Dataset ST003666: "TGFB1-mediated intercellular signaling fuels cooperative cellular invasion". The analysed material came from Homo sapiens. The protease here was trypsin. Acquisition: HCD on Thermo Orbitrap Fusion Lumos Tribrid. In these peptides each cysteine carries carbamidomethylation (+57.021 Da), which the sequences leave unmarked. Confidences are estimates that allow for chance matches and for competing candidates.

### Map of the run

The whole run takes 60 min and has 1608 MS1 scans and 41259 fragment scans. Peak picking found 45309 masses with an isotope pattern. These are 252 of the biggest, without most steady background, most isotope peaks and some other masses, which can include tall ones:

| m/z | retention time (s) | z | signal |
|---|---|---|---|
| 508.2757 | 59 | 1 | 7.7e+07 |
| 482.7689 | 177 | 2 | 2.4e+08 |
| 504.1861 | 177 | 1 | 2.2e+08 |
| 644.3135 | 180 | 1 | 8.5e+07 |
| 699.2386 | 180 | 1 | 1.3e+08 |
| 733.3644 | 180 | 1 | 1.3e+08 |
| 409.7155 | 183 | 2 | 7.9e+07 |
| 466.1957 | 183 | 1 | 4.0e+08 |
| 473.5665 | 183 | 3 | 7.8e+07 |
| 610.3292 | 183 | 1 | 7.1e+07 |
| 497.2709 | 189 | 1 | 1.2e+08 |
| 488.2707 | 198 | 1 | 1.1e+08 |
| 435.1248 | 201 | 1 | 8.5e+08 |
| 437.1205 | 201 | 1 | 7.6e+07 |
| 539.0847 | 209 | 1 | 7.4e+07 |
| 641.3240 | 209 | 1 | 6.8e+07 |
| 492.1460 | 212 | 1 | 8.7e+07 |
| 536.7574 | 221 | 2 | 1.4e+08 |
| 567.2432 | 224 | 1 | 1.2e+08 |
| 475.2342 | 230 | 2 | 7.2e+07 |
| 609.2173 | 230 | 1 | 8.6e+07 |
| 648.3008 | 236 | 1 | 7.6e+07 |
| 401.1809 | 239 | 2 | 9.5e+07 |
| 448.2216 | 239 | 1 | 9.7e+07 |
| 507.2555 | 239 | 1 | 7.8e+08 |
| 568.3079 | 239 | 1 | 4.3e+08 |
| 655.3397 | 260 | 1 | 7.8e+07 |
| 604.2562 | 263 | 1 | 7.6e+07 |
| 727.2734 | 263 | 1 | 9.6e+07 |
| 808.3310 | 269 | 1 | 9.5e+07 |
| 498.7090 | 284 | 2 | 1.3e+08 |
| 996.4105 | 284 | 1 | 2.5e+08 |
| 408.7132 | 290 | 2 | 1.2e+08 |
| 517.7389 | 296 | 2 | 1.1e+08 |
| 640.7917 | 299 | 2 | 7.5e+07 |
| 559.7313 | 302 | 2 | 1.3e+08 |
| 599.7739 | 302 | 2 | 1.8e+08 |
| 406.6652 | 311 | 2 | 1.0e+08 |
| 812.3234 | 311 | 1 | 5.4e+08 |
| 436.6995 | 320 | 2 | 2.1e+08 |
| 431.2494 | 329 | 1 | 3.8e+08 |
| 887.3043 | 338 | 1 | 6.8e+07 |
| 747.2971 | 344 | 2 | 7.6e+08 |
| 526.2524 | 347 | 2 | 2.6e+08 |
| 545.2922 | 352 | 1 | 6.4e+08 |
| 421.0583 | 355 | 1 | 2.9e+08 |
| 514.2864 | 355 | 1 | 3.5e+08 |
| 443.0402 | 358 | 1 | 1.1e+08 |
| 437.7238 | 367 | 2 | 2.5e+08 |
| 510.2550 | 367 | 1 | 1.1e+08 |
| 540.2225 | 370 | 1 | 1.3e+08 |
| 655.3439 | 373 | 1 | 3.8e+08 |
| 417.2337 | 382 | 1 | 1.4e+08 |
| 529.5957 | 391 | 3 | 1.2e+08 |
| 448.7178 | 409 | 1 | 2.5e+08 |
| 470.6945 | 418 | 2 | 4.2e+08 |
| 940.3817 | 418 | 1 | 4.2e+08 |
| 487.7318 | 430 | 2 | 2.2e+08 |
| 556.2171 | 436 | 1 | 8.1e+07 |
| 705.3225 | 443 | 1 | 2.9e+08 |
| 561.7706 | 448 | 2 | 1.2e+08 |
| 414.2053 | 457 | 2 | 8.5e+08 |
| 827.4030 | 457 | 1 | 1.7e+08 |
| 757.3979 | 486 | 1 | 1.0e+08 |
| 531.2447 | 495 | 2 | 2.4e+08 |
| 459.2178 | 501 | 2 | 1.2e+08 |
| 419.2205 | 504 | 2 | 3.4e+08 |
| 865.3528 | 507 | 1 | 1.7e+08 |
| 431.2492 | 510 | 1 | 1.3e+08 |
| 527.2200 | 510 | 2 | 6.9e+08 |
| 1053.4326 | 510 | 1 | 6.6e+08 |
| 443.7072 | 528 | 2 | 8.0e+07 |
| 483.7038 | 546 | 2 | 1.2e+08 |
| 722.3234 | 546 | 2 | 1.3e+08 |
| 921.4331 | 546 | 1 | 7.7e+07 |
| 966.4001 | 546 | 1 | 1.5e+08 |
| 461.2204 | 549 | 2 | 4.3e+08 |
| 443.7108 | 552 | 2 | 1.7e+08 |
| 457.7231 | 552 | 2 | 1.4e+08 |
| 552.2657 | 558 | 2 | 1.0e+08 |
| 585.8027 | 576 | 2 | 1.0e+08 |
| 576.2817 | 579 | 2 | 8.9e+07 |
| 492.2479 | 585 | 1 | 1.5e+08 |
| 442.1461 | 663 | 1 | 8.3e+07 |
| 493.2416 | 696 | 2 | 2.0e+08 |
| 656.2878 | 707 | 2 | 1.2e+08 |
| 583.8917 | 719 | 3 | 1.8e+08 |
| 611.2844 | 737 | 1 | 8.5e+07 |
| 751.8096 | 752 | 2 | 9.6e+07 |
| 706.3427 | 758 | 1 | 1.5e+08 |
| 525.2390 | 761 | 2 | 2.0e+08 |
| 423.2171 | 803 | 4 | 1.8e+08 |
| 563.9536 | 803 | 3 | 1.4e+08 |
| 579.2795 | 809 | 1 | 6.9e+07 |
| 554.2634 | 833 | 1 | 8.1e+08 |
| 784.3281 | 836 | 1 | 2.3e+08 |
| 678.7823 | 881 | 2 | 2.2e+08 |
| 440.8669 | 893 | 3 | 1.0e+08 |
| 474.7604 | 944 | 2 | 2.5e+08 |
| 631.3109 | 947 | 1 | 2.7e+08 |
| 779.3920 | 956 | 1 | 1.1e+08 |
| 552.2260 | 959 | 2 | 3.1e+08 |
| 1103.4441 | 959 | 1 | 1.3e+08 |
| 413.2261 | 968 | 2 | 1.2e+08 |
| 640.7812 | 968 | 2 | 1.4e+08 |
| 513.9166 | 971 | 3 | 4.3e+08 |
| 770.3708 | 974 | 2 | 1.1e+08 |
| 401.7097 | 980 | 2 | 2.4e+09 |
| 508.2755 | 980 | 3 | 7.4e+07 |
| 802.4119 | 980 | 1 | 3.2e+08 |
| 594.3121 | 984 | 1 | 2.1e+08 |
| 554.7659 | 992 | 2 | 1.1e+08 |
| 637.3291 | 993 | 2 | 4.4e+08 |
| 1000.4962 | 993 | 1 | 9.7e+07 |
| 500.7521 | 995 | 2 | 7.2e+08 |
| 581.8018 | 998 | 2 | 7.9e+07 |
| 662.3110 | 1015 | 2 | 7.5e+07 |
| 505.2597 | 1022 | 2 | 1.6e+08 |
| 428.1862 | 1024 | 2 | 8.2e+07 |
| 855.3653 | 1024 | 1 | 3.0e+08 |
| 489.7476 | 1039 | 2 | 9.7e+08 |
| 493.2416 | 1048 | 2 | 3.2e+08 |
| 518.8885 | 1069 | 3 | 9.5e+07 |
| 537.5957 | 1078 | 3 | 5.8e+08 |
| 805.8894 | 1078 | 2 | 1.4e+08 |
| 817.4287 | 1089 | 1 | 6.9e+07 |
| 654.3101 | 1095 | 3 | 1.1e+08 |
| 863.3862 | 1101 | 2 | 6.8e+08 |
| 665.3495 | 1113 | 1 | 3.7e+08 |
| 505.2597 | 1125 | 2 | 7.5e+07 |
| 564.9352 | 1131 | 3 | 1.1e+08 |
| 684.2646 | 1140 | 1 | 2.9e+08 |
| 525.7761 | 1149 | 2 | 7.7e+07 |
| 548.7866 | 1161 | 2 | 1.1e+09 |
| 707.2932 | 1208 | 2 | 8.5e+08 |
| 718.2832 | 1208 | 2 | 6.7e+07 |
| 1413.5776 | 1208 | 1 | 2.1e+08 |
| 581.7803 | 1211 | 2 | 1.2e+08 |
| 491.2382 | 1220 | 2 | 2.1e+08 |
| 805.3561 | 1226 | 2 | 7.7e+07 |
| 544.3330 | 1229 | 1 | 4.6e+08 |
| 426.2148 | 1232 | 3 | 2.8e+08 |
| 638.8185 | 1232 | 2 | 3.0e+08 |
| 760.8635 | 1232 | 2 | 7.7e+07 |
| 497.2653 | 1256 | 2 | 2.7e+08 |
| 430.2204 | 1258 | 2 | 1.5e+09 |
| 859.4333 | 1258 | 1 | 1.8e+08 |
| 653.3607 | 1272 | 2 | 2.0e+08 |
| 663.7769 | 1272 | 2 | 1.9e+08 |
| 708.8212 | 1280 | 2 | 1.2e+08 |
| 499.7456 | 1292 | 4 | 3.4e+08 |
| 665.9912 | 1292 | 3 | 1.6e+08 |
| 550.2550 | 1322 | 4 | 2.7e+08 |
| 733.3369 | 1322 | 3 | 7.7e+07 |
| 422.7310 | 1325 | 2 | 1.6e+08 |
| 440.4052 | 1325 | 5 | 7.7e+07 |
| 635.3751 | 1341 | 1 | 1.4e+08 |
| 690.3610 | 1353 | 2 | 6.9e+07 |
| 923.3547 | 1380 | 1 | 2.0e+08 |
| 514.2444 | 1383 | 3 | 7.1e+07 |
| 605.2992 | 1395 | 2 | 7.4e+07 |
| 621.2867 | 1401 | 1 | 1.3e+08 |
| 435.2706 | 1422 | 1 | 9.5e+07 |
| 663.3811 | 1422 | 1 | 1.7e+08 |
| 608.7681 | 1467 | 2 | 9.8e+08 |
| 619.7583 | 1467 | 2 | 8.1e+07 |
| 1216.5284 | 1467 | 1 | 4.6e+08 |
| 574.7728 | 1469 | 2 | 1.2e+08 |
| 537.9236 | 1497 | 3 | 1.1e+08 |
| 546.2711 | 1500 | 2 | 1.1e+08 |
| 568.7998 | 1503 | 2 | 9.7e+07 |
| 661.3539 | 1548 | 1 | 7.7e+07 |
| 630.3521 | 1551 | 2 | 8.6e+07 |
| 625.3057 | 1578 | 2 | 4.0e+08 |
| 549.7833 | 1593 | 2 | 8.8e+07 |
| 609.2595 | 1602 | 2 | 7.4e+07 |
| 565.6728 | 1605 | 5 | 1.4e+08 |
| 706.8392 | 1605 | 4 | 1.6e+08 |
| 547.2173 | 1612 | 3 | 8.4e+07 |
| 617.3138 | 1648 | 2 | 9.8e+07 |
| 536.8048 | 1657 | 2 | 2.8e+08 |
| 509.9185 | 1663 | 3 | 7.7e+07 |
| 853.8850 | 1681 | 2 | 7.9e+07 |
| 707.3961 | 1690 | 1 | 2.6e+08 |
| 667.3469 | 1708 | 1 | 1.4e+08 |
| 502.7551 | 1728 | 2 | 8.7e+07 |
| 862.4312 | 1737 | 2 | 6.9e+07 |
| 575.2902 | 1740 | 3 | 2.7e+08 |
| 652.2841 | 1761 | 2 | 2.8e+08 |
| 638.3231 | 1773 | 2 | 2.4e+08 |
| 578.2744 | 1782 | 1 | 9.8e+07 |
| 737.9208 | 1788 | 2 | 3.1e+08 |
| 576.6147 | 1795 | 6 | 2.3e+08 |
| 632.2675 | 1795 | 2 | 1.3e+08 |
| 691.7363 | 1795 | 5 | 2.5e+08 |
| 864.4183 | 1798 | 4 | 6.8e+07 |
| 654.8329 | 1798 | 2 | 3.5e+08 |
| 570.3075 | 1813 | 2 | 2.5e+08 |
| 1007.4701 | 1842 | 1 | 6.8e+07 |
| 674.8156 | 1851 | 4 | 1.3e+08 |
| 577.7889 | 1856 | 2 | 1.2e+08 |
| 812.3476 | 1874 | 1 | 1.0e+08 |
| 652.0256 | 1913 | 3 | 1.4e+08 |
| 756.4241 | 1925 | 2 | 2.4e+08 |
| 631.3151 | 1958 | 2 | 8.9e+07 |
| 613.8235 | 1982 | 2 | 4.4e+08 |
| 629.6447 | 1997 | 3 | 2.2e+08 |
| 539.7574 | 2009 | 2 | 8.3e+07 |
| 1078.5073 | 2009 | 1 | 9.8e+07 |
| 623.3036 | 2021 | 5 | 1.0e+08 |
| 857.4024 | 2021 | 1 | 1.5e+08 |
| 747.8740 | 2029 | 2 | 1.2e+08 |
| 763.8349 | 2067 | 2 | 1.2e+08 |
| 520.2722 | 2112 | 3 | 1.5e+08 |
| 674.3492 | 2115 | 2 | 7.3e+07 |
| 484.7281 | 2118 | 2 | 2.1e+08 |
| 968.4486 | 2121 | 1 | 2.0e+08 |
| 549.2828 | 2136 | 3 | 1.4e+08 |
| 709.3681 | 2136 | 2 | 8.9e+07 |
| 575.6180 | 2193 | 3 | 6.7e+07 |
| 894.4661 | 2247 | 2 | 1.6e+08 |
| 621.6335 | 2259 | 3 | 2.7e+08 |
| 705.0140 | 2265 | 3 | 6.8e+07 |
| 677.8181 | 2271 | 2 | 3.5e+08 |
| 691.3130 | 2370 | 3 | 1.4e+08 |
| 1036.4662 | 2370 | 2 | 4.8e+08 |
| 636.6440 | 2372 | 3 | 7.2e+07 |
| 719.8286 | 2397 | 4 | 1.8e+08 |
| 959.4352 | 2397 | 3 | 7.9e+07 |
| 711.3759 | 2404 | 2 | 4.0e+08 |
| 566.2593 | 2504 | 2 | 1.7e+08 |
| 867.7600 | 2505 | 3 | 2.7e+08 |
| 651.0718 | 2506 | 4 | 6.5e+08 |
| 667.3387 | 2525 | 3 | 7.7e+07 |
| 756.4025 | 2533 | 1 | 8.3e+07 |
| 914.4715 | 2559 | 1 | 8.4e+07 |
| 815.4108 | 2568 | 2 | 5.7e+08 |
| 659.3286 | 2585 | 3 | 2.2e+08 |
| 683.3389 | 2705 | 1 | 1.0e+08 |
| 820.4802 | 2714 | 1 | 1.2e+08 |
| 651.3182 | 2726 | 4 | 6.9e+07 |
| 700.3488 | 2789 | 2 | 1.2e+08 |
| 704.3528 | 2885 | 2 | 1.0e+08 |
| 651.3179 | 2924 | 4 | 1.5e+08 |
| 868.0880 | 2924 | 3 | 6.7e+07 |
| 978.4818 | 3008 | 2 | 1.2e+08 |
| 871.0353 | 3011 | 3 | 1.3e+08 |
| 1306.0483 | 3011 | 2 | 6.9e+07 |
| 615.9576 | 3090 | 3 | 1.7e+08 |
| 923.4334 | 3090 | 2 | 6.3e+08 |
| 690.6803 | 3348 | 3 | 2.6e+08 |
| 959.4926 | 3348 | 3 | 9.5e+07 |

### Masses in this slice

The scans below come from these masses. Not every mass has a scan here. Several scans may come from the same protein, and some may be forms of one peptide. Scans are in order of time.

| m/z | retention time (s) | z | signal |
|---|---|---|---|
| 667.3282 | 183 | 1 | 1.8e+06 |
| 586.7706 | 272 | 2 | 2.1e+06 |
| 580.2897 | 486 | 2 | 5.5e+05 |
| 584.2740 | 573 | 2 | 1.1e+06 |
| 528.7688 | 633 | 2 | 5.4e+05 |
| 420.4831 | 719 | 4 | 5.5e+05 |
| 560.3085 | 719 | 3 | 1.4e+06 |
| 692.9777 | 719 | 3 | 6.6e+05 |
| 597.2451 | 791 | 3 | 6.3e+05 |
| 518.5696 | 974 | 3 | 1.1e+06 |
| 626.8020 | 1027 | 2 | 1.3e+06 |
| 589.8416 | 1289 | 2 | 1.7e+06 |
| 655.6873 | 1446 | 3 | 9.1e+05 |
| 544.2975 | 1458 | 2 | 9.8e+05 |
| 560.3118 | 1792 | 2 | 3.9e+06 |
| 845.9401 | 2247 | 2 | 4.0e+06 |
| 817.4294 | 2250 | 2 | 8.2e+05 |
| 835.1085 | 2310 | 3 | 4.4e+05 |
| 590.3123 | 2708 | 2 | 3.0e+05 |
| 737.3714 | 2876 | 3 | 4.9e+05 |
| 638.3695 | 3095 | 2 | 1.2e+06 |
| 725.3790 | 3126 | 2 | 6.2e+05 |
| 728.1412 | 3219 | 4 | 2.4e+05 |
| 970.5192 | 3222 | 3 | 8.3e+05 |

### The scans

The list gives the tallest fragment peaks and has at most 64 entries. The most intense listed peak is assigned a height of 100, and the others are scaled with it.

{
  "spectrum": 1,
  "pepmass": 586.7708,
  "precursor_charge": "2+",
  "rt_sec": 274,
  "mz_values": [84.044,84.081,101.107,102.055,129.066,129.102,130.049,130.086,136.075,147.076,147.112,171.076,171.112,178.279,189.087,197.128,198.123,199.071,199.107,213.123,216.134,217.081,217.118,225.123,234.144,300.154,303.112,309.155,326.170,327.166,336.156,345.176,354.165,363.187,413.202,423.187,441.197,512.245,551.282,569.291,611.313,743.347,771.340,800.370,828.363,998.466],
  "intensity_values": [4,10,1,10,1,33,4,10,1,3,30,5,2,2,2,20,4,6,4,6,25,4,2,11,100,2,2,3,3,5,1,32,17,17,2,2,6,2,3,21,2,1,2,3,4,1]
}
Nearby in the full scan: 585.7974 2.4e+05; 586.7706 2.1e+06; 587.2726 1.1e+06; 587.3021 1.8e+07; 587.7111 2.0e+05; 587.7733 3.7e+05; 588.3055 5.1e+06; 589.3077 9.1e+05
Labelled peaks: y1+ = 147.076 | y3+ = 345.176 | b4+ = 512.245 | b5+ = 611.313 | b6+ = 771.340 | b7+ = 828.363 | y1-H2O+ = 129.066 | y1-NH3+ = 130.049 | y3-H2O+ = 327.166 | a6+ = 743.347 | a7+ = 800.370 | E-H2O immonium = 84.044 | E immonium = 102.055
Peptide matches:
#1 RPEEVCGPTQ (0.85)
Protein: Basement membrane-specific heparan sulfate proteoglycan core protein (HSPG2, P98160)

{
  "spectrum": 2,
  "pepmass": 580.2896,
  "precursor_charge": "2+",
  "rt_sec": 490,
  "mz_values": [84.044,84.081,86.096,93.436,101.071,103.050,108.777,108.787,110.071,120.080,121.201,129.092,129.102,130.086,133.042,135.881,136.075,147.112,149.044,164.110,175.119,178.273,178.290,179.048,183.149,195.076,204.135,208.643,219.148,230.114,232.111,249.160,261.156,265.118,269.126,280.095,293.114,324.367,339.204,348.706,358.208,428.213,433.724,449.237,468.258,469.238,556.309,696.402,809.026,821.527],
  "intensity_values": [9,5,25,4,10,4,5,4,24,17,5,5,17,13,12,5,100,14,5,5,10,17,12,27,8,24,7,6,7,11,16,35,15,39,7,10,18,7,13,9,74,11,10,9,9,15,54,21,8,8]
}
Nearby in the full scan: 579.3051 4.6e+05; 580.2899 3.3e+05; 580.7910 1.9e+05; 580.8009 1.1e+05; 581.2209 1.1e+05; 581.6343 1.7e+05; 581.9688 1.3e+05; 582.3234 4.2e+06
Labelled peaks: y1+ = 147.112 | y2+ = 204.135 | y3+ = 261.156 | y4+ = 358.208 | y7+ = 696.402 | y7++ = 348.706 | b2+ = 293.114 | y1-H2O+ = 129.102 | y1-NH3+ = 130.086 | y5-NH3+ = 469.238 | a2+ = 265.118 | internal GNP = 269.126 | internal PIQ = 339.204 | E-H2O immonium = 84.044 | K-NH3 immonium = 84.081 | L/I immonium = 86.096 | Q immonium = 101.071 | Y immonium = 136.075
Peptide matches:
#1 YEGNPIQPGGK (0.99)
Protein: Basement membrane-specific heparan sulfate proteoglycan core protein (HSPG2, P98160)

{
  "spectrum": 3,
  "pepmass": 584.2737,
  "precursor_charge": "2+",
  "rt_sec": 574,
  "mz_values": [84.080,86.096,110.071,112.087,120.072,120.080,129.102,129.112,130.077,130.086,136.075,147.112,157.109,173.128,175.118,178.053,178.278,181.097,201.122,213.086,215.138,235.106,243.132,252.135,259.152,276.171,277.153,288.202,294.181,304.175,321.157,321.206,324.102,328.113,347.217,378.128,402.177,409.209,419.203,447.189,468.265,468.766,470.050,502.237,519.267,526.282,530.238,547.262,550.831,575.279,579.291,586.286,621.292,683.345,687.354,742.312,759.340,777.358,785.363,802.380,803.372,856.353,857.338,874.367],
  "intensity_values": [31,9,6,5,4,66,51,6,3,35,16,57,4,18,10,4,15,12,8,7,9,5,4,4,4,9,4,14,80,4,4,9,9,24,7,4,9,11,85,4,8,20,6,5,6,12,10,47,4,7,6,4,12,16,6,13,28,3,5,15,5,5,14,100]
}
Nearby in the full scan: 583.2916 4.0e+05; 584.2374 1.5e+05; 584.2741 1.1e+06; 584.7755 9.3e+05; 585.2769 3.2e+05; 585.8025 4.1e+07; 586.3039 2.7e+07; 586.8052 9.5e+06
Labelled peaks: y1+ = 147.112 | y2+ = 294.181 | y3+ = 409.209 | y5+ = 621.292 | b2+ = 304.175 | b3+ = 419.203 | b4+ = 547.262 | b6+ = 759.340 | b7+ = 874.367 | y1-H2O+ = 129.102 | y1-NH3+ = 130.086 | y2-H2O+ = 276.171 | y2-NH3+ = 277.153 | b3-NH3+ = 402.177 | b4-NH3+ = 530.238 | b6-NH3+ = 742.312 | b7-H2O+ = 856.353 | b7-NH3+ = 857.338 | a1+ = 129.112 | a4+ = 519.267 | internal PD = 213.086 | internal PDD = 328.113 | internal DDF = 378.128 | K-NH3 immonium = 84.080 | R-NH3 immonium = 112.087 | F immonium = 120.080
Peptide matches:
#1 RFDQPDDFK (0.99)
Protein: Basement membrane-specific heparan sulfate proteoglycan core protein (HSPG2, P98160)

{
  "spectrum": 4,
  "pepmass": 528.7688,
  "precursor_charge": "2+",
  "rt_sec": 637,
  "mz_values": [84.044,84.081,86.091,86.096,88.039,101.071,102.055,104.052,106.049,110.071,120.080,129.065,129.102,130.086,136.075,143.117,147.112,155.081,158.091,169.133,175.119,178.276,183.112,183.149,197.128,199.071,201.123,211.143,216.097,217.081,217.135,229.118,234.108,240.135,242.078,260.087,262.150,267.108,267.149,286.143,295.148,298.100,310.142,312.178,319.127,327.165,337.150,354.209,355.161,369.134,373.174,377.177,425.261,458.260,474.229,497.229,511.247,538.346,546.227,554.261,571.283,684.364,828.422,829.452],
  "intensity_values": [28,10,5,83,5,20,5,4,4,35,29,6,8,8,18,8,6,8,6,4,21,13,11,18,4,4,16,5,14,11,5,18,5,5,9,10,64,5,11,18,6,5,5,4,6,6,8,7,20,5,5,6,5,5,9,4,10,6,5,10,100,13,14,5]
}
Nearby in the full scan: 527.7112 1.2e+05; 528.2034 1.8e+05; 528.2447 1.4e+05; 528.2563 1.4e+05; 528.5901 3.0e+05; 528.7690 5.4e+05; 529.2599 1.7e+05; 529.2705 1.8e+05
Labelled peaks: y1+ = 175.119 | y2+ = 262.150 | y3+ = 377.177 | y4+ = 474.229 | y5+ = 571.283 | y6+ = 684.364 | y8+ = 828.422 | b2+ = 229.118 | b3+ = 286.143 | b4+ = 373.174 | y1-NH3+ = 158.091 | y5-NH3+ = 554.261 | b4-H2O+ = 355.161 | a2+ = 201.123 | internal LP-CO = 183.149 | internal LP = 211.143 | internal DGS-H2O = 242.078 | internal DGS = 260.087 | L/I immonium = 86.096 | D immonium = 88.039
Peptide matches:
#1 LDGSLPPDSR (0.99)
Protein: Basement membrane-specific heparan sulfate proteoglycan core protein (HSPG2, P98160)

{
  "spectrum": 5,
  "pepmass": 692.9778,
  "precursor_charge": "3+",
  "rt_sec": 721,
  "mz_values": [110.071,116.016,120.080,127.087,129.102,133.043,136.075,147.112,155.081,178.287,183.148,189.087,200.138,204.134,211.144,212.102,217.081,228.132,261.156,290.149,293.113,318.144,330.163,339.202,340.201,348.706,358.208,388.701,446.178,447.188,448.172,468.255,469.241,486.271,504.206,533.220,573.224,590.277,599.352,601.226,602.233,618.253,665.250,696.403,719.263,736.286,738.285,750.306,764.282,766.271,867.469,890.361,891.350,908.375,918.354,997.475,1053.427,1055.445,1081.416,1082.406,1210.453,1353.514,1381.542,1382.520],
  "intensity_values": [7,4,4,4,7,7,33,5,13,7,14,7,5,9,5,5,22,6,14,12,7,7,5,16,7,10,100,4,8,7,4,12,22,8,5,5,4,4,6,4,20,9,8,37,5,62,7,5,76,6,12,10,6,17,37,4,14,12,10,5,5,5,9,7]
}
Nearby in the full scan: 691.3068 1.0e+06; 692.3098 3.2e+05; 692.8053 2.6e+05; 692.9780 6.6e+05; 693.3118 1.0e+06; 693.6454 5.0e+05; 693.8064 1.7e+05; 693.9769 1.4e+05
Relative to scan 2, the neutral mass is about 917.35 Da heavier. The peaks in common include that scan's y1+, y2+, y3+, y4+, y7+ and y7++. Shifted by that mass: that scan's b2+ to 1210.453 (b10+ here).
Labelled peaks: y1+ = 147.112 | y2+ = 204.134 | y3+ = 261.156 | y4+ = 358.208 | y5+ = 486.271 | y6+ = 599.352 | y7+ = 696.403 | y7++ = 348.706 | y9+ = 867.469 | b3+ = 446.178 | b4+ = 533.220 | b6+ = 764.282 | b8+ = 918.354 | b9+ = 1081.416 | b10+ = 1210.453 | b12+ = 1381.542 | y1-H2O+ = 129.102 | y5-NH3+ = 469.241 | a6+ = 736.286 | a8+ = 890.361 | a9+ = 1053.427 | internal PG-CO = 127.087 | internal PG = 155.081 | internal PI-CO = 183.148 | internal ES-CO = 189.087 | internal PI = 211.144 | internal NP = 212.102 | internal ES = 217.081 | internal YE = 293.113 | internal PGY = 318.144 | internal PIQ = 339.202 | internal PGYE = 447.188 | internal PGYEG = 504.206 | internal PGYEGN = 618.253 | C(cam) immonium = 133.043 | Y immonium = 136.075
Peptide matches:
#1 RCESCAPGYEGNPIQPGGK (0.99)
Protein: Basement membrane-specific heparan sulfate proteoglycan core protein (HSPG2, P98160)

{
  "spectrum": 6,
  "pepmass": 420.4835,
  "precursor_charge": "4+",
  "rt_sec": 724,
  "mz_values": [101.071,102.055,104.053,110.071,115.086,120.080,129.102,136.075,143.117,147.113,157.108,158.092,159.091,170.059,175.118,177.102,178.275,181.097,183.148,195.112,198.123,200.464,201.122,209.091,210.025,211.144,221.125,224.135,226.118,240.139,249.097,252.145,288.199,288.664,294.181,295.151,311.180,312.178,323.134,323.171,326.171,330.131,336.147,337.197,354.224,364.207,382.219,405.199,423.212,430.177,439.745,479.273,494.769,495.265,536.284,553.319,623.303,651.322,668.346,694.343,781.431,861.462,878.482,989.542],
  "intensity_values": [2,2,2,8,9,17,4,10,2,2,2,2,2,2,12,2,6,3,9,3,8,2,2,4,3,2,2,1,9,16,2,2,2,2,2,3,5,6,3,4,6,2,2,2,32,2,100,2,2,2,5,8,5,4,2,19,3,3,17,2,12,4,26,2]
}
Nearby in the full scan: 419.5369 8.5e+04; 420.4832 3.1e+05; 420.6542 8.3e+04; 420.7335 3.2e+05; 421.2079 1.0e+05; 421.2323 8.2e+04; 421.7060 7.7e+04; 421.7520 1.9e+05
Labelled peaks: y1+ = 175.118 | y2+ = 312.178 | y4+ = 553.319 | y5+ = 668.346 | y6+ = 781.431 | y7+ = 878.482 | y7++ = 439.745 | b3+ = 311.180 | b4+ = 382.219 | b5+ = 479.273 | b5++ = 240.139 | b6++ = 288.664 | b7++ = 337.197 | y1-H2O+ = 157.108 | y1-NH3+ = 158.092 | y2-NH3+ = 295.151 | y3-NH3+ = 423.212 | y5-NH3+ = 651.322 | y7-NH3+ = 861.462 | y8-H2O++ = 494.769 | y8-NH3++ = 495.265 | b4-H2O+ = 364.207 | a4+ = 354.224 | internal PL-CO = 183.148 | internal PP = 195.112 | internal PQ-CO = 198.123 | internal PL = 211.144 | internal PQ = 226.118 | internal PPQ = 323.171 | internal PLD = 326.171 | Q immonium = 101.071 | H immonium = 110.071
Peptide matches:
#1 RPGAPPPQPLDLQHR (0.99)
Protein: Basement membrane-specific heparan sulfate proteoglycan core protein (HSPG2, P98160)

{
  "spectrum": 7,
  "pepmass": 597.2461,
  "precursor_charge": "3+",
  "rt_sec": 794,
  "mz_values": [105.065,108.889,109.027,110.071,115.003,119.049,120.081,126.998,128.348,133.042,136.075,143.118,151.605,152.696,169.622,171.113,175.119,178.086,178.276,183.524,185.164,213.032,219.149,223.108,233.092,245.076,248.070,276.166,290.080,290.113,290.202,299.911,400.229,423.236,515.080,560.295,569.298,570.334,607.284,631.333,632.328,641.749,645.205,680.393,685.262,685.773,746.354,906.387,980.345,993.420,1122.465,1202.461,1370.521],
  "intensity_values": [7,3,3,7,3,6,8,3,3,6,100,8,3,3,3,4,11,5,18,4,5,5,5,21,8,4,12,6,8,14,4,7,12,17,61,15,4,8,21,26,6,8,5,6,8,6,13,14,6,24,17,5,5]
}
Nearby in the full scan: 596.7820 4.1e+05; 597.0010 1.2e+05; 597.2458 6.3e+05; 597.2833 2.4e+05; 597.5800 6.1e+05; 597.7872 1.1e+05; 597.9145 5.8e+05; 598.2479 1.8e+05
Labelled peaks: y1+ = 175.119 | y2+ = 276.166 | y3+ = 423.236 | y4+ = 560.295 | y5+ = 631.333 | y6+ = 746.354 | y7+ = 906.387 | y8+ = 993.420 | y9+ = 1122.465 | y10++ = 641.749 | y11++ = 685.262 | b2-H2O+ = 233.092 | b3-H2O+ = 290.113 | a2+ = 223.108 | internal GL-CO = 143.118 | internal GL = 171.113 | internal SC = 248.070 | internal CE = 290.080 | H immonium = 110.071 | F immonium = 120.081 | C(cam) immonium = 133.042 | Y immonium = 136.075
Peptide matches:
#1 YSGLSCESCDAHFTR (0.99)
Protein: Basement membrane-specific heparan sulfate proteoglycan core protein (HSPG2, P98160)

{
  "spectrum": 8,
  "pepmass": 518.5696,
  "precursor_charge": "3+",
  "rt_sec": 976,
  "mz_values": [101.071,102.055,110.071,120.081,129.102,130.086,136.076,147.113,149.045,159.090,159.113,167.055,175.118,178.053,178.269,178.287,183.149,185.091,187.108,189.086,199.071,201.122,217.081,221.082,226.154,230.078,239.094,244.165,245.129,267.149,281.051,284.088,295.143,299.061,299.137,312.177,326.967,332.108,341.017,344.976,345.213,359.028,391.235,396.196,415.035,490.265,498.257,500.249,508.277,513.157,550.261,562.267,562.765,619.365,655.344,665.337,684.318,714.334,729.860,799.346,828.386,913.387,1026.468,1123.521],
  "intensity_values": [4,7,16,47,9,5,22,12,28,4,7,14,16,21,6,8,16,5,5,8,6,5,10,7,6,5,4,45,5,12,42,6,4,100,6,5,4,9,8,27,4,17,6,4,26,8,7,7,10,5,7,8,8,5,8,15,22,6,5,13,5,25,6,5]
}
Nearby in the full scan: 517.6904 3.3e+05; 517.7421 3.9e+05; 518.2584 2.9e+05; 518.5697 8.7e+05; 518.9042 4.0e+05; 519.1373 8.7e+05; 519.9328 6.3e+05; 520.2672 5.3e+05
Labelled peaks: y1+ = 175.118 | y2+ = 312.177 | y3+ = 498.257 | y5+ = 684.318 | y6+ = 799.346 | y7+ = 913.387 | y8+ = 1026.468 | y9+ = 1123.521 | y9++ = 562.267 | b2+ = 187.108 | a2+ = 159.113 | E immonium = 102.055 | H immonium = 110.071 | W immonium = 159.090 | y9++ isotope = 562.765
Peptide matches:
#1 VSEDPINDGEWHR (0.99)
Protein: Basement membrane-specific heparan sulfate proteoglycan core protein (HSPG2, P98160)

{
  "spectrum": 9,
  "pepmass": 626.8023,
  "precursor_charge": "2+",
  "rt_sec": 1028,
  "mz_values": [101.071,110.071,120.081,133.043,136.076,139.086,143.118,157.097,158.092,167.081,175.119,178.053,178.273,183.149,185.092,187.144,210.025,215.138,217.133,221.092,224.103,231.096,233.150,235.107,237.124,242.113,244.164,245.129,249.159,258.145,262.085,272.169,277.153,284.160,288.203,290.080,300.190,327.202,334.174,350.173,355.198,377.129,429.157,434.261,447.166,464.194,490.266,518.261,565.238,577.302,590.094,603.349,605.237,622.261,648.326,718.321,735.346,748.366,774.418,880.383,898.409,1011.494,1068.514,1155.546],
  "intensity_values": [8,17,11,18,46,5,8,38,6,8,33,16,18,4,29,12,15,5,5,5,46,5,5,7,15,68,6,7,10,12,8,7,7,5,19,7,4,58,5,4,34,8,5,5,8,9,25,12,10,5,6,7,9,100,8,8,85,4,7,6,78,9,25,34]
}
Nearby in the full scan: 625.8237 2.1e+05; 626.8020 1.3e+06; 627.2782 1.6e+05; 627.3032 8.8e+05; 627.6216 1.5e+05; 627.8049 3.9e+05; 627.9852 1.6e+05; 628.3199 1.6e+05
Labelled peaks: y1+ = 175.119 | y3+ = 464.194 | y4+ = 565.238 | y5+ = 622.261 | y6+ = 735.346 | y7+ = 898.409 | y8+ = 1011.494 | y9+ = 1068.514 | y10+ = 1155.546 | b2+ = 185.092 | b3+ = 242.113 | b4+ = 355.198 | b5+ = 518.261 | y1-NH3+ = 158.092 | y3-NH3+ = 447.166 | y5-NH3+ = 605.237 | y6-NH3+ = 718.321 | b2-H2O+ = 167.081 | b3-H2O+ = 224.103 | a2+ = 157.097 | a4+ = 327.202 | a5+ = 490.266 | internal LY-CO = 249.159 | internal SGL = 258.145 | internal TC = 262.085 | internal LY = 277.153 | internal CE = 290.080 | internal GLY = 334.174 | C(cam) immonium = 133.043 | Y immonium = 136.076
Peptide matches:
#1 PSGLYLGTCER (0.99)
Protein: Basement membrane-specific heparan sulfate proteoglycan core protein (HSPG2, P98160)

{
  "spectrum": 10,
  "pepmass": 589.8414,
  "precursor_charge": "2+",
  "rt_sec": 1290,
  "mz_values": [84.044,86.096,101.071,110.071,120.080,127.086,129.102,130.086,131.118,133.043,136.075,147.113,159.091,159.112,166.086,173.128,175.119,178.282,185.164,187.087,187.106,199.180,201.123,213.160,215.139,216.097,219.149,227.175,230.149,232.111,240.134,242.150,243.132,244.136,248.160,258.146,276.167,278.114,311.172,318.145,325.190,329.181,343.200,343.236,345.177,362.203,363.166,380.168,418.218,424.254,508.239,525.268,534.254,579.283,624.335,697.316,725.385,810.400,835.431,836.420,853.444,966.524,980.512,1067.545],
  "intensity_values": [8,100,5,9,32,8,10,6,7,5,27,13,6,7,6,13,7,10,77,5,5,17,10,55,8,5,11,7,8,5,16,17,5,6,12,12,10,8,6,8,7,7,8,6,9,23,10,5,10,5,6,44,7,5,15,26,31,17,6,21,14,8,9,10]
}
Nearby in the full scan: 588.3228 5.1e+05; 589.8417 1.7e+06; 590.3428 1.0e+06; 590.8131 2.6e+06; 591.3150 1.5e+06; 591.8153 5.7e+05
Labelled peaks: y1+ = 147.113 | y2+ = 248.160 | y3+ = 362.203 | y4+ = 525.268 | y5+ = 624.335 | y6+ = 725.385 | y7+ = 853.444 | y8+ = 966.524 | b2+ = 213.160 | y1-H2O+ = 129.102 | y1-NH3+ = 130.086 | y2-H2O+ = 230.149 | y3-NH3+ = 345.177 | y4-NH3+ = 508.239 | y7-H2O+ = 835.431 | y7-NH3+ = 836.420 | y7-H2O++ = 418.218 | a2+ = 185.164 | internal TV-CO = 173.128 | internal LI-CO = 199.180 | internal TV = 201.123 | internal NT = 216.097 | internal LI = 227.175 | internal IQ = 242.150 | internal YN = 278.114 | internal QTV-H2O = 311.172 | internal IQT-H2O = 325.190 | internal QTV = 329.181 | internal IQT = 343.200 | Q-NH3 immonium = 84.044 | L/I immonium = 86.096 | Q immonium = 101.071 | Y immonium = 136.075
Peptide matches:
#1 VLIQTVYNTK (0.99)
Protein: Basement membrane-specific heparan sulfate proteoglycan core protein (HSPG2, P98160)

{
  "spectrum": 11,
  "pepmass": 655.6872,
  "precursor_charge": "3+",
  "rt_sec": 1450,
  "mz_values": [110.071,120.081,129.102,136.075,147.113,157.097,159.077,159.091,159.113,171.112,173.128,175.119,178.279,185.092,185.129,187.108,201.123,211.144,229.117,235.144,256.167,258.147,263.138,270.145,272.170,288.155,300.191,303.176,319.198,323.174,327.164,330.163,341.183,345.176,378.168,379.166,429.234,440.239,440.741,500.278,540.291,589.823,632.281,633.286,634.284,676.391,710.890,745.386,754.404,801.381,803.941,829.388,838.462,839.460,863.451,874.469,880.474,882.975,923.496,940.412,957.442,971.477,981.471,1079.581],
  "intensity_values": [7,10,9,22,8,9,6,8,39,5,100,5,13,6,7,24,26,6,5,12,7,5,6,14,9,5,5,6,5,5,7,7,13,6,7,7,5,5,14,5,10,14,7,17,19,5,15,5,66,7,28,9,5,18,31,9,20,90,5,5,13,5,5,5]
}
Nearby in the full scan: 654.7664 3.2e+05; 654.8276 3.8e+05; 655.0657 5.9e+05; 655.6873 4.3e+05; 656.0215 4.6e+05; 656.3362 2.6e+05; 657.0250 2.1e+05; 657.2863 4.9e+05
Labelled peaks: y1+ = 175.119 | y2+ = 272.170 | y8+ = 880.474 | y8++ = 440.741 | y10+ = 1079.581 | y10++ = 540.291 | y11++ = 589.823 | y13++ = 710.890 | y14++ = 754.404 | y15++ = 803.941 | y16++ = 839.460 | y17++ = 882.975 | b2+ = 201.123 | b3+ = 288.155 | y8-NH3+ = 863.451 | y14-H2O++ = 745.386 | y17-NH3++ = 874.469 | b3-H2O+ = 270.145 | b4-H2O+ = 341.183 | a2+ = 173.128 | internal PS-CO = 157.097 | internal SA = 159.077 | internal VS-CO = 159.113 | internal AV = 171.112 | internal PS = 185.092 | internal VS = 187.108 | internal EV = 229.117 | internal SAV = 258.147 | internal VSL = 300.191 | internal SAVS = 345.176 | internal VSLE = 429.234
Peptide matches:
#1 SISAVSLEVAQPGPSNRPR (0.99)
Protein: Basement membrane-specific heparan sulfate proteoglycan core protein (HSPG2, P98160)

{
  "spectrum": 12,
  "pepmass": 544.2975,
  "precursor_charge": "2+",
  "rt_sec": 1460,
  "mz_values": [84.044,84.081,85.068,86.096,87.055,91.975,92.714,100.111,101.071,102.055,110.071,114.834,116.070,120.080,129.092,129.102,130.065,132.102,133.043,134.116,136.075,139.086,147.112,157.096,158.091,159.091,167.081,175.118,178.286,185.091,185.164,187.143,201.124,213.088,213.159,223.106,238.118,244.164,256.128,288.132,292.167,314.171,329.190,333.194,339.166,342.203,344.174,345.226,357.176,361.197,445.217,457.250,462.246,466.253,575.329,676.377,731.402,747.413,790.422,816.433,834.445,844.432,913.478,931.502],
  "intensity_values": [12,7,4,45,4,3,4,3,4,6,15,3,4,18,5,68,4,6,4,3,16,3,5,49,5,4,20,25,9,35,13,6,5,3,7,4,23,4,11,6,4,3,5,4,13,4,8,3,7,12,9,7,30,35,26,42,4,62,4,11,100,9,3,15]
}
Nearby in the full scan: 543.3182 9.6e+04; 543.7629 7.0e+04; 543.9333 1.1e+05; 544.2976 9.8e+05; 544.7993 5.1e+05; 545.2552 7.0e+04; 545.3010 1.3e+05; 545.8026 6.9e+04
Labelled peaks: y1+ = 175.118 | y2+ = 361.197 | y3+ = 462.246 | y4+ = 575.329 | y5+ = 676.377 | y6+ = 747.413 | y7+ = 834.445 | y8+ = 931.502 | y8++ = 466.253 | b2+ = 157.096 | b9+ = 913.478 | y1-NH3+ = 158.091 | y2-NH3+ = 344.174 | y3-NH3+ = 445.217 | y7-H2O+ = 816.433 | y8-H2O++ = 457.250 | b2-H2O+ = 139.086 | a2+ = 129.102 | internal PS-H2O = 167.081 | internal PS = 185.091 | internal PSA-H2O = 238.118 | internal PSA = 256.128 | internal TW = 288.132 | internal PSAT = 357.176 | L/I immonium = 86.096 | W immonium = 159.091
Peptide matches:
#1 GVPSATITWR (0.99)
Protein: Basement membrane-specific heparan sulfate proteoglycan core protein (HSPG2, P98160)

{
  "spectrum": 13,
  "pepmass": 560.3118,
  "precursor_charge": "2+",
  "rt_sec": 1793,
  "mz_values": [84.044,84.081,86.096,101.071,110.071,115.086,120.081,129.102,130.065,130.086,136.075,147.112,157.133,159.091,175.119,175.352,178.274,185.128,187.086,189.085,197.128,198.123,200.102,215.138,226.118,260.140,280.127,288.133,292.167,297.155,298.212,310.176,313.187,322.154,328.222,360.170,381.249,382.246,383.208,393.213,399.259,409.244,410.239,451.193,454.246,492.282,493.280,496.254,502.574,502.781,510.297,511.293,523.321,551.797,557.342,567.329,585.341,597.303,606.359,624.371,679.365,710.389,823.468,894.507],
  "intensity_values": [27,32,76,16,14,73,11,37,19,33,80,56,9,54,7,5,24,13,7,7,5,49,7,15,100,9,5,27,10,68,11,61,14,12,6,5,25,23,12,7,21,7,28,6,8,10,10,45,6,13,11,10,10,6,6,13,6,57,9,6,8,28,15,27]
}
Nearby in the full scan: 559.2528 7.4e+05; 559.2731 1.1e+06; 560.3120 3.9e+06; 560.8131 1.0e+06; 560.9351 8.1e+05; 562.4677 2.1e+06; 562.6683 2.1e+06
Labelled peaks: y1+ = 147.112 | y2+ = 310.176 | y3+ = 496.254 | y4+ = 597.303 | y5+ = 710.389 | y6+ = 823.468 | y7+ = 894.507 | b2+ = 226.118 | b3+ = 297.155 | b4+ = 410.239 | b5+ = 523.321 | b6+ = 624.371 | y1-H2O+ = 129.102 | y1-NH3+ = 130.086 | y2-H2O+ = 292.167 | y8-H2O++ = 502.781 | b3-NH3+ = 280.127 | b4-NH3+ = 393.213 | b6-H2O+ = 606.359 | a2+ = 198.123 | a4+ = 382.246 | precursor-NH3++ = 551.797 | internal AI-CO = 157.133 | internal AI = 185.128 | internal IT-H2O = 197.128 | internal QA = 200.102 | internal IT = 215.138 | internal TW-CO = 260.140 | internal TW = 288.133 | internal AII = 298.212 | internal QAI = 313.187 | internal IIT = 328.222 | internal AIIT = 399.259 | internal TWY = 451.193 | Q-NH3 immonium = 84.044 | K-NH3 immonium = 84.081 | L/I immonium = 86.096 | Q immonium = 101.071 | Y immonium = 136.075 | W immonium = 159.091
Peptide matches:
#1 PQAIITWYK (0.99)
Protein: Basement membrane-specific heparan sulfate proteoglycan core protein (HSPG2, P98160)

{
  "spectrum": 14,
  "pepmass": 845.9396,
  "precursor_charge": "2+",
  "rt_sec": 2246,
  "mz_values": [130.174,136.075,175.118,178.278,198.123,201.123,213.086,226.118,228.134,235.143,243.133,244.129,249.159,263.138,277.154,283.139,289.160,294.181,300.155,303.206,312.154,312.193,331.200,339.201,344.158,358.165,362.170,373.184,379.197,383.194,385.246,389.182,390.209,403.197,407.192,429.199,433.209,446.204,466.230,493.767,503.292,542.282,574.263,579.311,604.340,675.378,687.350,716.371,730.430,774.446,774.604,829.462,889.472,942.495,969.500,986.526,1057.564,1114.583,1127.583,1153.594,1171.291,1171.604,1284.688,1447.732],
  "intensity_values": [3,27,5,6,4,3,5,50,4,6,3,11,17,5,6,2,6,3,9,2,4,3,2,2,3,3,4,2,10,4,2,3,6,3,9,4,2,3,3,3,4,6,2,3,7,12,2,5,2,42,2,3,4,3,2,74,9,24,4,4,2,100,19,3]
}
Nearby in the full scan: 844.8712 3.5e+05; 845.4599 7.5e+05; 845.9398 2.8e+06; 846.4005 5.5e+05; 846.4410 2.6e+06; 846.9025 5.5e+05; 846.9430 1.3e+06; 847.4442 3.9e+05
Labelled peaks: y1+ = 175.118 | y3+ = 289.160 | y4+ = 390.209 | y5+ = 503.292 | y6+ = 604.340 | y7+ = 675.378 | y8+ = 774.446 | y9+ = 889.472 | y10+ = 986.526 | y10++ = 493.767 | y11+ = 1057.564 | y12+ = 1114.583 | y13+ = 1171.604 | y14+ = 1284.688 | b3+ = 244.129 | b4+ = 407.192 | y4-NH3+ = 373.184 | y10-NH3+ = 969.500 | y13-H2O+ = 1153.594 | b3-H2O+ = 226.118 | b4-H2O+ = 389.182 | b8-H2O+ = 687.350 | a4+ = 379.197 | internal PD = 213.086 | internal IGG = 228.134 | internal VY-CO = 235.143 | internal YI-CO = 249.159 | internal VY = 263.138 | internal YI = 277.154 | internal GGAP = 283.139 | internal PDV = 312.154 | internal APDV = 383.194 | internal VATL = 385.246 | Y immonium = 136.075
Peptide matches:
#1 GSVYIGGAPDVATLTGGR (0.99)
Protein: Basement membrane-specific heparan sulfate proteoglycan core protein (HSPG2, P98160)

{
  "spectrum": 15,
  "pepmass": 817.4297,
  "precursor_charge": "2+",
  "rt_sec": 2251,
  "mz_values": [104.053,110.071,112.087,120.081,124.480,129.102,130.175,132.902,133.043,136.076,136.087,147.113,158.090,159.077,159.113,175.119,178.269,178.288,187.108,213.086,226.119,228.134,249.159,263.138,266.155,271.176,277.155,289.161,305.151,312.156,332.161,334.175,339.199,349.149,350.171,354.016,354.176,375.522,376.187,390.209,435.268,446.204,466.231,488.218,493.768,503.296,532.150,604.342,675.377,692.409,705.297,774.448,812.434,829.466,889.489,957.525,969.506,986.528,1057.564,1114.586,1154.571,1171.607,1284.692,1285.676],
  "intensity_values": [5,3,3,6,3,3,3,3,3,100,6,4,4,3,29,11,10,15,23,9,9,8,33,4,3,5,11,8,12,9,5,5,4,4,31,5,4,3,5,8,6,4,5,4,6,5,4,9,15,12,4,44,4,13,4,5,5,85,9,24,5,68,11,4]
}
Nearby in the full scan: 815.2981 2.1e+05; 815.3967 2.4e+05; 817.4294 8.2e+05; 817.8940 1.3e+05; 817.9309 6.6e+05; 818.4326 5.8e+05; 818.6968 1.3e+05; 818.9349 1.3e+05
Against scan 14, this peptide measures about 57.02 Da lighter. The peaks in common include scan 14's y7+, y8+, y10+, y10++, y11+, y12+, y13+ and y14+. Shifted by that mass: scan 14's b3+ to 187.108 (b2+ here), b4+ to 350.171 (b3+ here).
Labelled peaks: y1+ = 175.119 | y3+ = 289.161 | y4+ = 390.209 | y5+ = 503.296 | y6+ = 604.342 | y7+ = 675.377 | y8+ = 774.448 | y10+ = 986.528 | y10++ = 493.768 | y11+ = 1057.564 | y12+ = 1114.586 | y13+ = 1171.607 | y14+ = 1284.692 | b2+ = 187.108 | b3+ = 350.171 | y1-NH3+ = 158.090 | y10-NH3+ = 969.506 | y13-NH3+ = 1154.571 | b3-H2O+ = 332.161 | a2+ = 159.113 | internal TG = 159.077 | internal PD = 213.086 | internal GAP = 226.119 | internal IGG = 228.134 | internal YI-CO = 249.159 | internal VY = 263.138 | internal YI = 277.155 | internal PDV = 312.156 | internal YIG = 334.175 | R-NH3 immonium = 112.087 | Y immonium = 136.076
Peptide matches:
#1 SVYIGGAPDVATLTGGR (0.99)
Protein: Basement membrane-specific heparan sulfate proteoglycan core protein (HSPG2, P98160)

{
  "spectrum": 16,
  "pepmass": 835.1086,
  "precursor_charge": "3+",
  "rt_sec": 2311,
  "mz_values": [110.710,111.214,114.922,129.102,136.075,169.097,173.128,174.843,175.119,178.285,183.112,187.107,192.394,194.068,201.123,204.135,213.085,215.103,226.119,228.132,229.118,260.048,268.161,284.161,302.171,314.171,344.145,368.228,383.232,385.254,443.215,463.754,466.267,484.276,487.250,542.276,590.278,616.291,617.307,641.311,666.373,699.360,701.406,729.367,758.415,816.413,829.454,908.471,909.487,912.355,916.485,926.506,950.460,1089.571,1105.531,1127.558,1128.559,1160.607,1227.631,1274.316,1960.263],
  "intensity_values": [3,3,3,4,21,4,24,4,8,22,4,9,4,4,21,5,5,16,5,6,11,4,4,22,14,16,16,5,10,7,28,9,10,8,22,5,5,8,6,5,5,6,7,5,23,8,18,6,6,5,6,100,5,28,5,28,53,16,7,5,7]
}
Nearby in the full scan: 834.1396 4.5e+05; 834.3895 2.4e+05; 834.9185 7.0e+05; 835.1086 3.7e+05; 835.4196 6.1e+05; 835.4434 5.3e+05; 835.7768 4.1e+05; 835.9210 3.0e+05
Labelled peaks: y1+ = 175.119 | y3+ = 385.254 | y7+ = 758.415 | y8+ = 829.454 | y9+ = 926.506 | y9++ = 463.754 | y10+ = 1089.571 | y11+ = 1160.607 | b2+ = 201.123 | b3+ = 302.171 | y3-NH3+ = 368.228 | y9-NH3+ = 909.487 | b2-H2O+ = 183.112 | b3-H2O+ = 284.161 | b4-H2O+ = 383.232 | b5-H2O+ = 484.276 | a2+ = 173.128 | internal PA = 169.097 | internal QP = 226.119 | Y immonium = 136.075
Peptide matches:
#1 SITVTVTGTQGANLAYPAGSTQPIR (0.90)
Protein: Basement membrane-specific heparan sulfate proteoglycan core protein (HSPG2, P98160)

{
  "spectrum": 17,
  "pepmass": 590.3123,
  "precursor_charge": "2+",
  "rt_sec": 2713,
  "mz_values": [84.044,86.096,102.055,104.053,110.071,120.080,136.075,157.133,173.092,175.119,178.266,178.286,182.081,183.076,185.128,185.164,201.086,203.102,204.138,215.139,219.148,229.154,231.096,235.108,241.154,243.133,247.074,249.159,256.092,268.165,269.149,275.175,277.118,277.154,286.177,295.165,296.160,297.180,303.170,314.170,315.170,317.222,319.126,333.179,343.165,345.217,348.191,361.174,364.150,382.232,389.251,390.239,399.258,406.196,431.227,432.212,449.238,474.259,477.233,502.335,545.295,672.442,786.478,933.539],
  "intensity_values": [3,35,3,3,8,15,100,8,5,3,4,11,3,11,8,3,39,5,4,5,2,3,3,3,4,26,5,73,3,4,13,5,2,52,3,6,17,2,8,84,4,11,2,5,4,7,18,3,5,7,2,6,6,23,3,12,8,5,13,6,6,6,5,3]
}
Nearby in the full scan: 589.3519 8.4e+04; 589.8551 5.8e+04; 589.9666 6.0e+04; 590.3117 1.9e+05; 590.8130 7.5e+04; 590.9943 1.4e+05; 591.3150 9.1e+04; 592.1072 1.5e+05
Labelled peaks: y1+ = 175.119 | y3+ = 389.251 | y4+ = 502.335 | y6+ = 672.442 | y7+ = 786.478 | y8+ = 933.539 | b2+ = 247.074 | L/I immonium = 86.096 | M immonium = 104.053 | F immonium = 120.080
Peptide matches:
#1 MDFNGILTIR (0.80)
Protein: Basement membrane-specific heparan sulfate proteoglycan core protein (HSPG2, P98160), if the peptide is right

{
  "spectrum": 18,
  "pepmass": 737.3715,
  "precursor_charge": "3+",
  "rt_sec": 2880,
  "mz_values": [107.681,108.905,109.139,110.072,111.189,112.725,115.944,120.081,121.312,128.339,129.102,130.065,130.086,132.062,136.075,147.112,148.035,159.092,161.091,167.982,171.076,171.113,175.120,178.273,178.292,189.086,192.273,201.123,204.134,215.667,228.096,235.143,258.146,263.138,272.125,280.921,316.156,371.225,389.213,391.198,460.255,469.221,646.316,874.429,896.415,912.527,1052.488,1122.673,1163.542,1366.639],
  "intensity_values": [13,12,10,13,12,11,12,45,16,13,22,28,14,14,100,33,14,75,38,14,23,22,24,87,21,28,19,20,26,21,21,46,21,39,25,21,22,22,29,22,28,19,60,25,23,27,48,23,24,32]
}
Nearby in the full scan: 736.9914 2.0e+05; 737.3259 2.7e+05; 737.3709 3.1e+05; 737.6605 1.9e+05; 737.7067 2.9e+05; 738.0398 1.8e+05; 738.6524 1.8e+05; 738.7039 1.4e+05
Labelled peaks: y1+ = 147.112 | y2+ = 204.134 | y4+ = 389.213 | y5+ = 460.255 | y7+ = 646.316 | y9+ = 896.415 | y11+ = 1052.488 | y13+ = 1366.639 | b2+ = 189.086 | y1-H2O+ = 129.102 | y1-NH3+ = 130.086 | y12-NH3+ = 1163.542 | b2-H2O+ = 171.076 | b3-H2O+ = 272.125 | a2+ = 161.091 | internal SGL = 258.146 | internal SGLL = 371.225 | W immonium = 159.092
Peptide matches:
#1 TSTASGLLLWQGVEVGEAGQGK plus a sodium ion in place of a proton (+21.982 Da), site not determined (0.40)
Protein: Basement membrane-specific heparan sulfate proteoglycan core protein (HSPG2, P98160), if the peptide is right

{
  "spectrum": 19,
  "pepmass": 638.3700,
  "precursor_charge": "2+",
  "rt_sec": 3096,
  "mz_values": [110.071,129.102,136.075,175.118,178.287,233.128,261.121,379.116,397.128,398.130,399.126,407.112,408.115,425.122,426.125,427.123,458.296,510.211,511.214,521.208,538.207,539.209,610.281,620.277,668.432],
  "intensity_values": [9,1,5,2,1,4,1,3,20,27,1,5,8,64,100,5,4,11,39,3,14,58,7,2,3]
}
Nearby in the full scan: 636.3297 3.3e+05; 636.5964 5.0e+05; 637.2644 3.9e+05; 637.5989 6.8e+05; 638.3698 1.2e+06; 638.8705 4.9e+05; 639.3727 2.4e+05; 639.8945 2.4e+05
Labelled peaks: y4+ = 458.296 | y6+ = 668.432 | b2+ = 261.121 | y1-H2O+ = 129.102 | a2+ = 233.128 | Y immonium = 136.075
Peptide matches:
#1 PYSFLPLPTIK (0.50)
Protein: Basement membrane-specific heparan sulfate proteoglycan core protein (HSPG2, P98160), if the peptide is right

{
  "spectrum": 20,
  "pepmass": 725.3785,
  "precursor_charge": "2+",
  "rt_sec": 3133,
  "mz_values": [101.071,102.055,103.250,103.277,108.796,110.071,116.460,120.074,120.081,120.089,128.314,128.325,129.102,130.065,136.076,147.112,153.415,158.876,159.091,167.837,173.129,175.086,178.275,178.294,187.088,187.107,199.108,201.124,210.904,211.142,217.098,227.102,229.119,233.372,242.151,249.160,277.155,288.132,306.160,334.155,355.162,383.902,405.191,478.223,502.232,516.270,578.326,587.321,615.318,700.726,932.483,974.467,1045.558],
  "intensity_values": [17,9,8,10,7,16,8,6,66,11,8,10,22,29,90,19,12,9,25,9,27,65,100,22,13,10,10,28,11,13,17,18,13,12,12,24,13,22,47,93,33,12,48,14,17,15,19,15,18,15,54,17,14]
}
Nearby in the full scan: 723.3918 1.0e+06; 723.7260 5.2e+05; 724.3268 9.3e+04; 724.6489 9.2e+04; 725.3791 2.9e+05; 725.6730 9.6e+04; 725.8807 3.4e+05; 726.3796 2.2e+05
Labelled peaks: y1+ = 147.112 | y5+ = 578.326 | y8+ = 932.483 | y9+ = 1045.558 | b2+ = 334.155 | b3+ = 405.191 | b5+ = 615.318 | y1-H2O+ = 129.102 | a2+ = 306.160 | internal PEQ = 355.162 | Q immonium = 101.071 | E immonium = 102.055 | F immonium = 120.081 | W immonium = 159.091
Peptide matches:
#1 FWALPEQFLGNK (0.99)
Protein: Basement membrane-specific heparan sulfate proteoglycan core protein (HSPG2, P98160)

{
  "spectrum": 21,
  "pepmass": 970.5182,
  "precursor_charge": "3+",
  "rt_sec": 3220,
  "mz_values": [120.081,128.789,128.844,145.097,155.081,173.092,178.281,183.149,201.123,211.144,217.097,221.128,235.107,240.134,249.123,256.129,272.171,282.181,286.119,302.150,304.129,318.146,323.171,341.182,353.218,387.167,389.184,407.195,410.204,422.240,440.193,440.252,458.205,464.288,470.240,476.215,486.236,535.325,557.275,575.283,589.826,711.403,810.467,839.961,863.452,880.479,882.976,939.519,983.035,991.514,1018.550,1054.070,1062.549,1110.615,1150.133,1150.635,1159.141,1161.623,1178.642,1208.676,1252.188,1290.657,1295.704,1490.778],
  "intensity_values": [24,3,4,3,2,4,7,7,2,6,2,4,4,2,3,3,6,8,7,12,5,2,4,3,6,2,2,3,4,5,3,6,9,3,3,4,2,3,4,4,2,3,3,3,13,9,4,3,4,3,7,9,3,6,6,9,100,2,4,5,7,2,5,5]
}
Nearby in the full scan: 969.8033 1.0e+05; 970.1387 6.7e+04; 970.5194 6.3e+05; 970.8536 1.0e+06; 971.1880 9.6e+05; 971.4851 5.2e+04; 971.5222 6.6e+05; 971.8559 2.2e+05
Compared with scan 11, the neutral mass is about 944.49 Da heavier. The peaks in common include scan 11's y2+, y8+, y11++ and y17++.
Labelled peaks: y2+ = 272.171 | y8+ = 880.479 | y11+ = 1178.642 | y11++ = 589.826 | y17++ = 882.976 | y18++ = 939.519 | y19++ = 983.035 | y20++ = 1018.550 | y21++ = 1054.070 | y22++ = 1110.615 | y23++ = 1159.141 | y24++ = 1208.676 | y25++ = 1252.188 | y26++ = 1295.704 | b2+ = 173.092 | b4+ = 407.195 | y8-NH3+ = 863.452 | y9-NH3+ = 991.514 | y10-NH3+ = 1062.549 | y11-NH3+ = 1161.623 | y12-NH3+ = 1290.657 | y14-NH3+ = 1490.778 | y23-H2O++ = 1150.133 | y23-NH3++ = 1150.635 | b2-H2O+ = 155.081 | b3-H2O+ = 302.150 | b4-H2O+ = 389.184 | b5-H2O+ = 476.215 | b6-H2O+ = 575.283 | a2+ = 145.097 | internal PL-CO = 183.149 | internal SI = 201.123 | internal PL = 211.144 | internal FS-H2O = 217.097 | internal TF-CO = 221.128 | internal FS = 235.107 | internal TF = 249.123 | internal PLA = 282.181 | internal PLAA = 353.218 | internal PLAAS = 440.252 | F immonium = 120.081
Peptide matches:
#1 ATFSSVPLAASISAVSLEVAQPGPSNRPR (0.99)
Protein: Basement membrane-specific heparan sulfate proteoglycan core protein (HSPG2, P98160)

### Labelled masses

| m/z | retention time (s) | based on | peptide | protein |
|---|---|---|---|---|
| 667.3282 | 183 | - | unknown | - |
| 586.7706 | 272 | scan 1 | RPEEVCGPTQ | HSPG2 |
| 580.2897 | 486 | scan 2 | YEGNPIQPGGK | HSPG2 |
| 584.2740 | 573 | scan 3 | RFDQPDDFK | HSPG2 |
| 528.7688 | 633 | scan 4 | LDGSLPPDSR | HSPG2 |
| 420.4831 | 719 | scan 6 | RPGAPPPQPLDLQHR | HSPG2 |
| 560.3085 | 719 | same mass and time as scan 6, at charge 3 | RPGAPPPQPLDLQHR | HSPG2 |
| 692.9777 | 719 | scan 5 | RCESCAPGYEGNPIQPGGK | HSPG2 |
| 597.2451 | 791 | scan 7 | YSGLSCESCDAHFTR | HSPG2 |
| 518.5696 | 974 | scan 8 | VSEDPINDGEWHR | HSPG2 |
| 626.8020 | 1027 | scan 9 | PSGLYLGTCER | HSPG2 |
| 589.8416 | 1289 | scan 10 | VLIQTVYNTK | HSPG2 |
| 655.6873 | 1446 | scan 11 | SISAVSLEVAQPGPSNRPR | HSPG2 |
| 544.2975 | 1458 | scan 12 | GVPSATITWR | HSPG2 |
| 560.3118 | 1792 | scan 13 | PQAIITWYK | HSPG2 |
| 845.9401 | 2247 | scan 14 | GSVYIGGAPDVATLTGGR | HSPG2 |
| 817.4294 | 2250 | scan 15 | SVYIGGAPDVATLTGGR | HSPG2 |
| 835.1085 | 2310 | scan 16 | SITVTVTGTQGANLAYPAGSTQPIR | HSPG2 |
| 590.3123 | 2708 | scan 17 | MDFNGILTIR (uncertain) | HSPG2, if the peptide is right |
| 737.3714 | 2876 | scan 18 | TSTASGLLLWQGVEVGEAGQGK and a sodium ion in place of a proton (+21.982 Da), position not fixed by the fragments (only a guess) | HSPG2, if the peptide is right |
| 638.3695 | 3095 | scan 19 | PYSFLPLPTIK (uncertain) | HSPG2, if the peptide is right |
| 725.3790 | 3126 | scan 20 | FWALPEQFLGNK | HSPG2 |
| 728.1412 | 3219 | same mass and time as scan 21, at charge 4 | ATFSSVPLAASISAVSLEVAQPGPSNRPR | HSPG2 |
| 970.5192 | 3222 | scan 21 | ATFSSVPLAASISAVSLEVAQPGPSNRPR | HSPG2 |

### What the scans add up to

- Scans 1, 2, 3, 4, 5, 6, 7, 8, 9, 10, 11, 12, 13, 14, 15, 16, 20 and 21: 18 peptides of Basement membrane-specific heparan sulfate proteoglycan core protein (HSPG2, P98160). These scans cover residues 363-372, 543-551, 595-606, 692-701, 737-751, 850-868, 1148-1158, 1495-1523, 1981-1990, 2320-2344, 2657-2665, 3611-3620, 4283-4295, 4330-4347 and 4365-4379 of its 4391 residues. Scans 17, 18 and 19 may belong here too.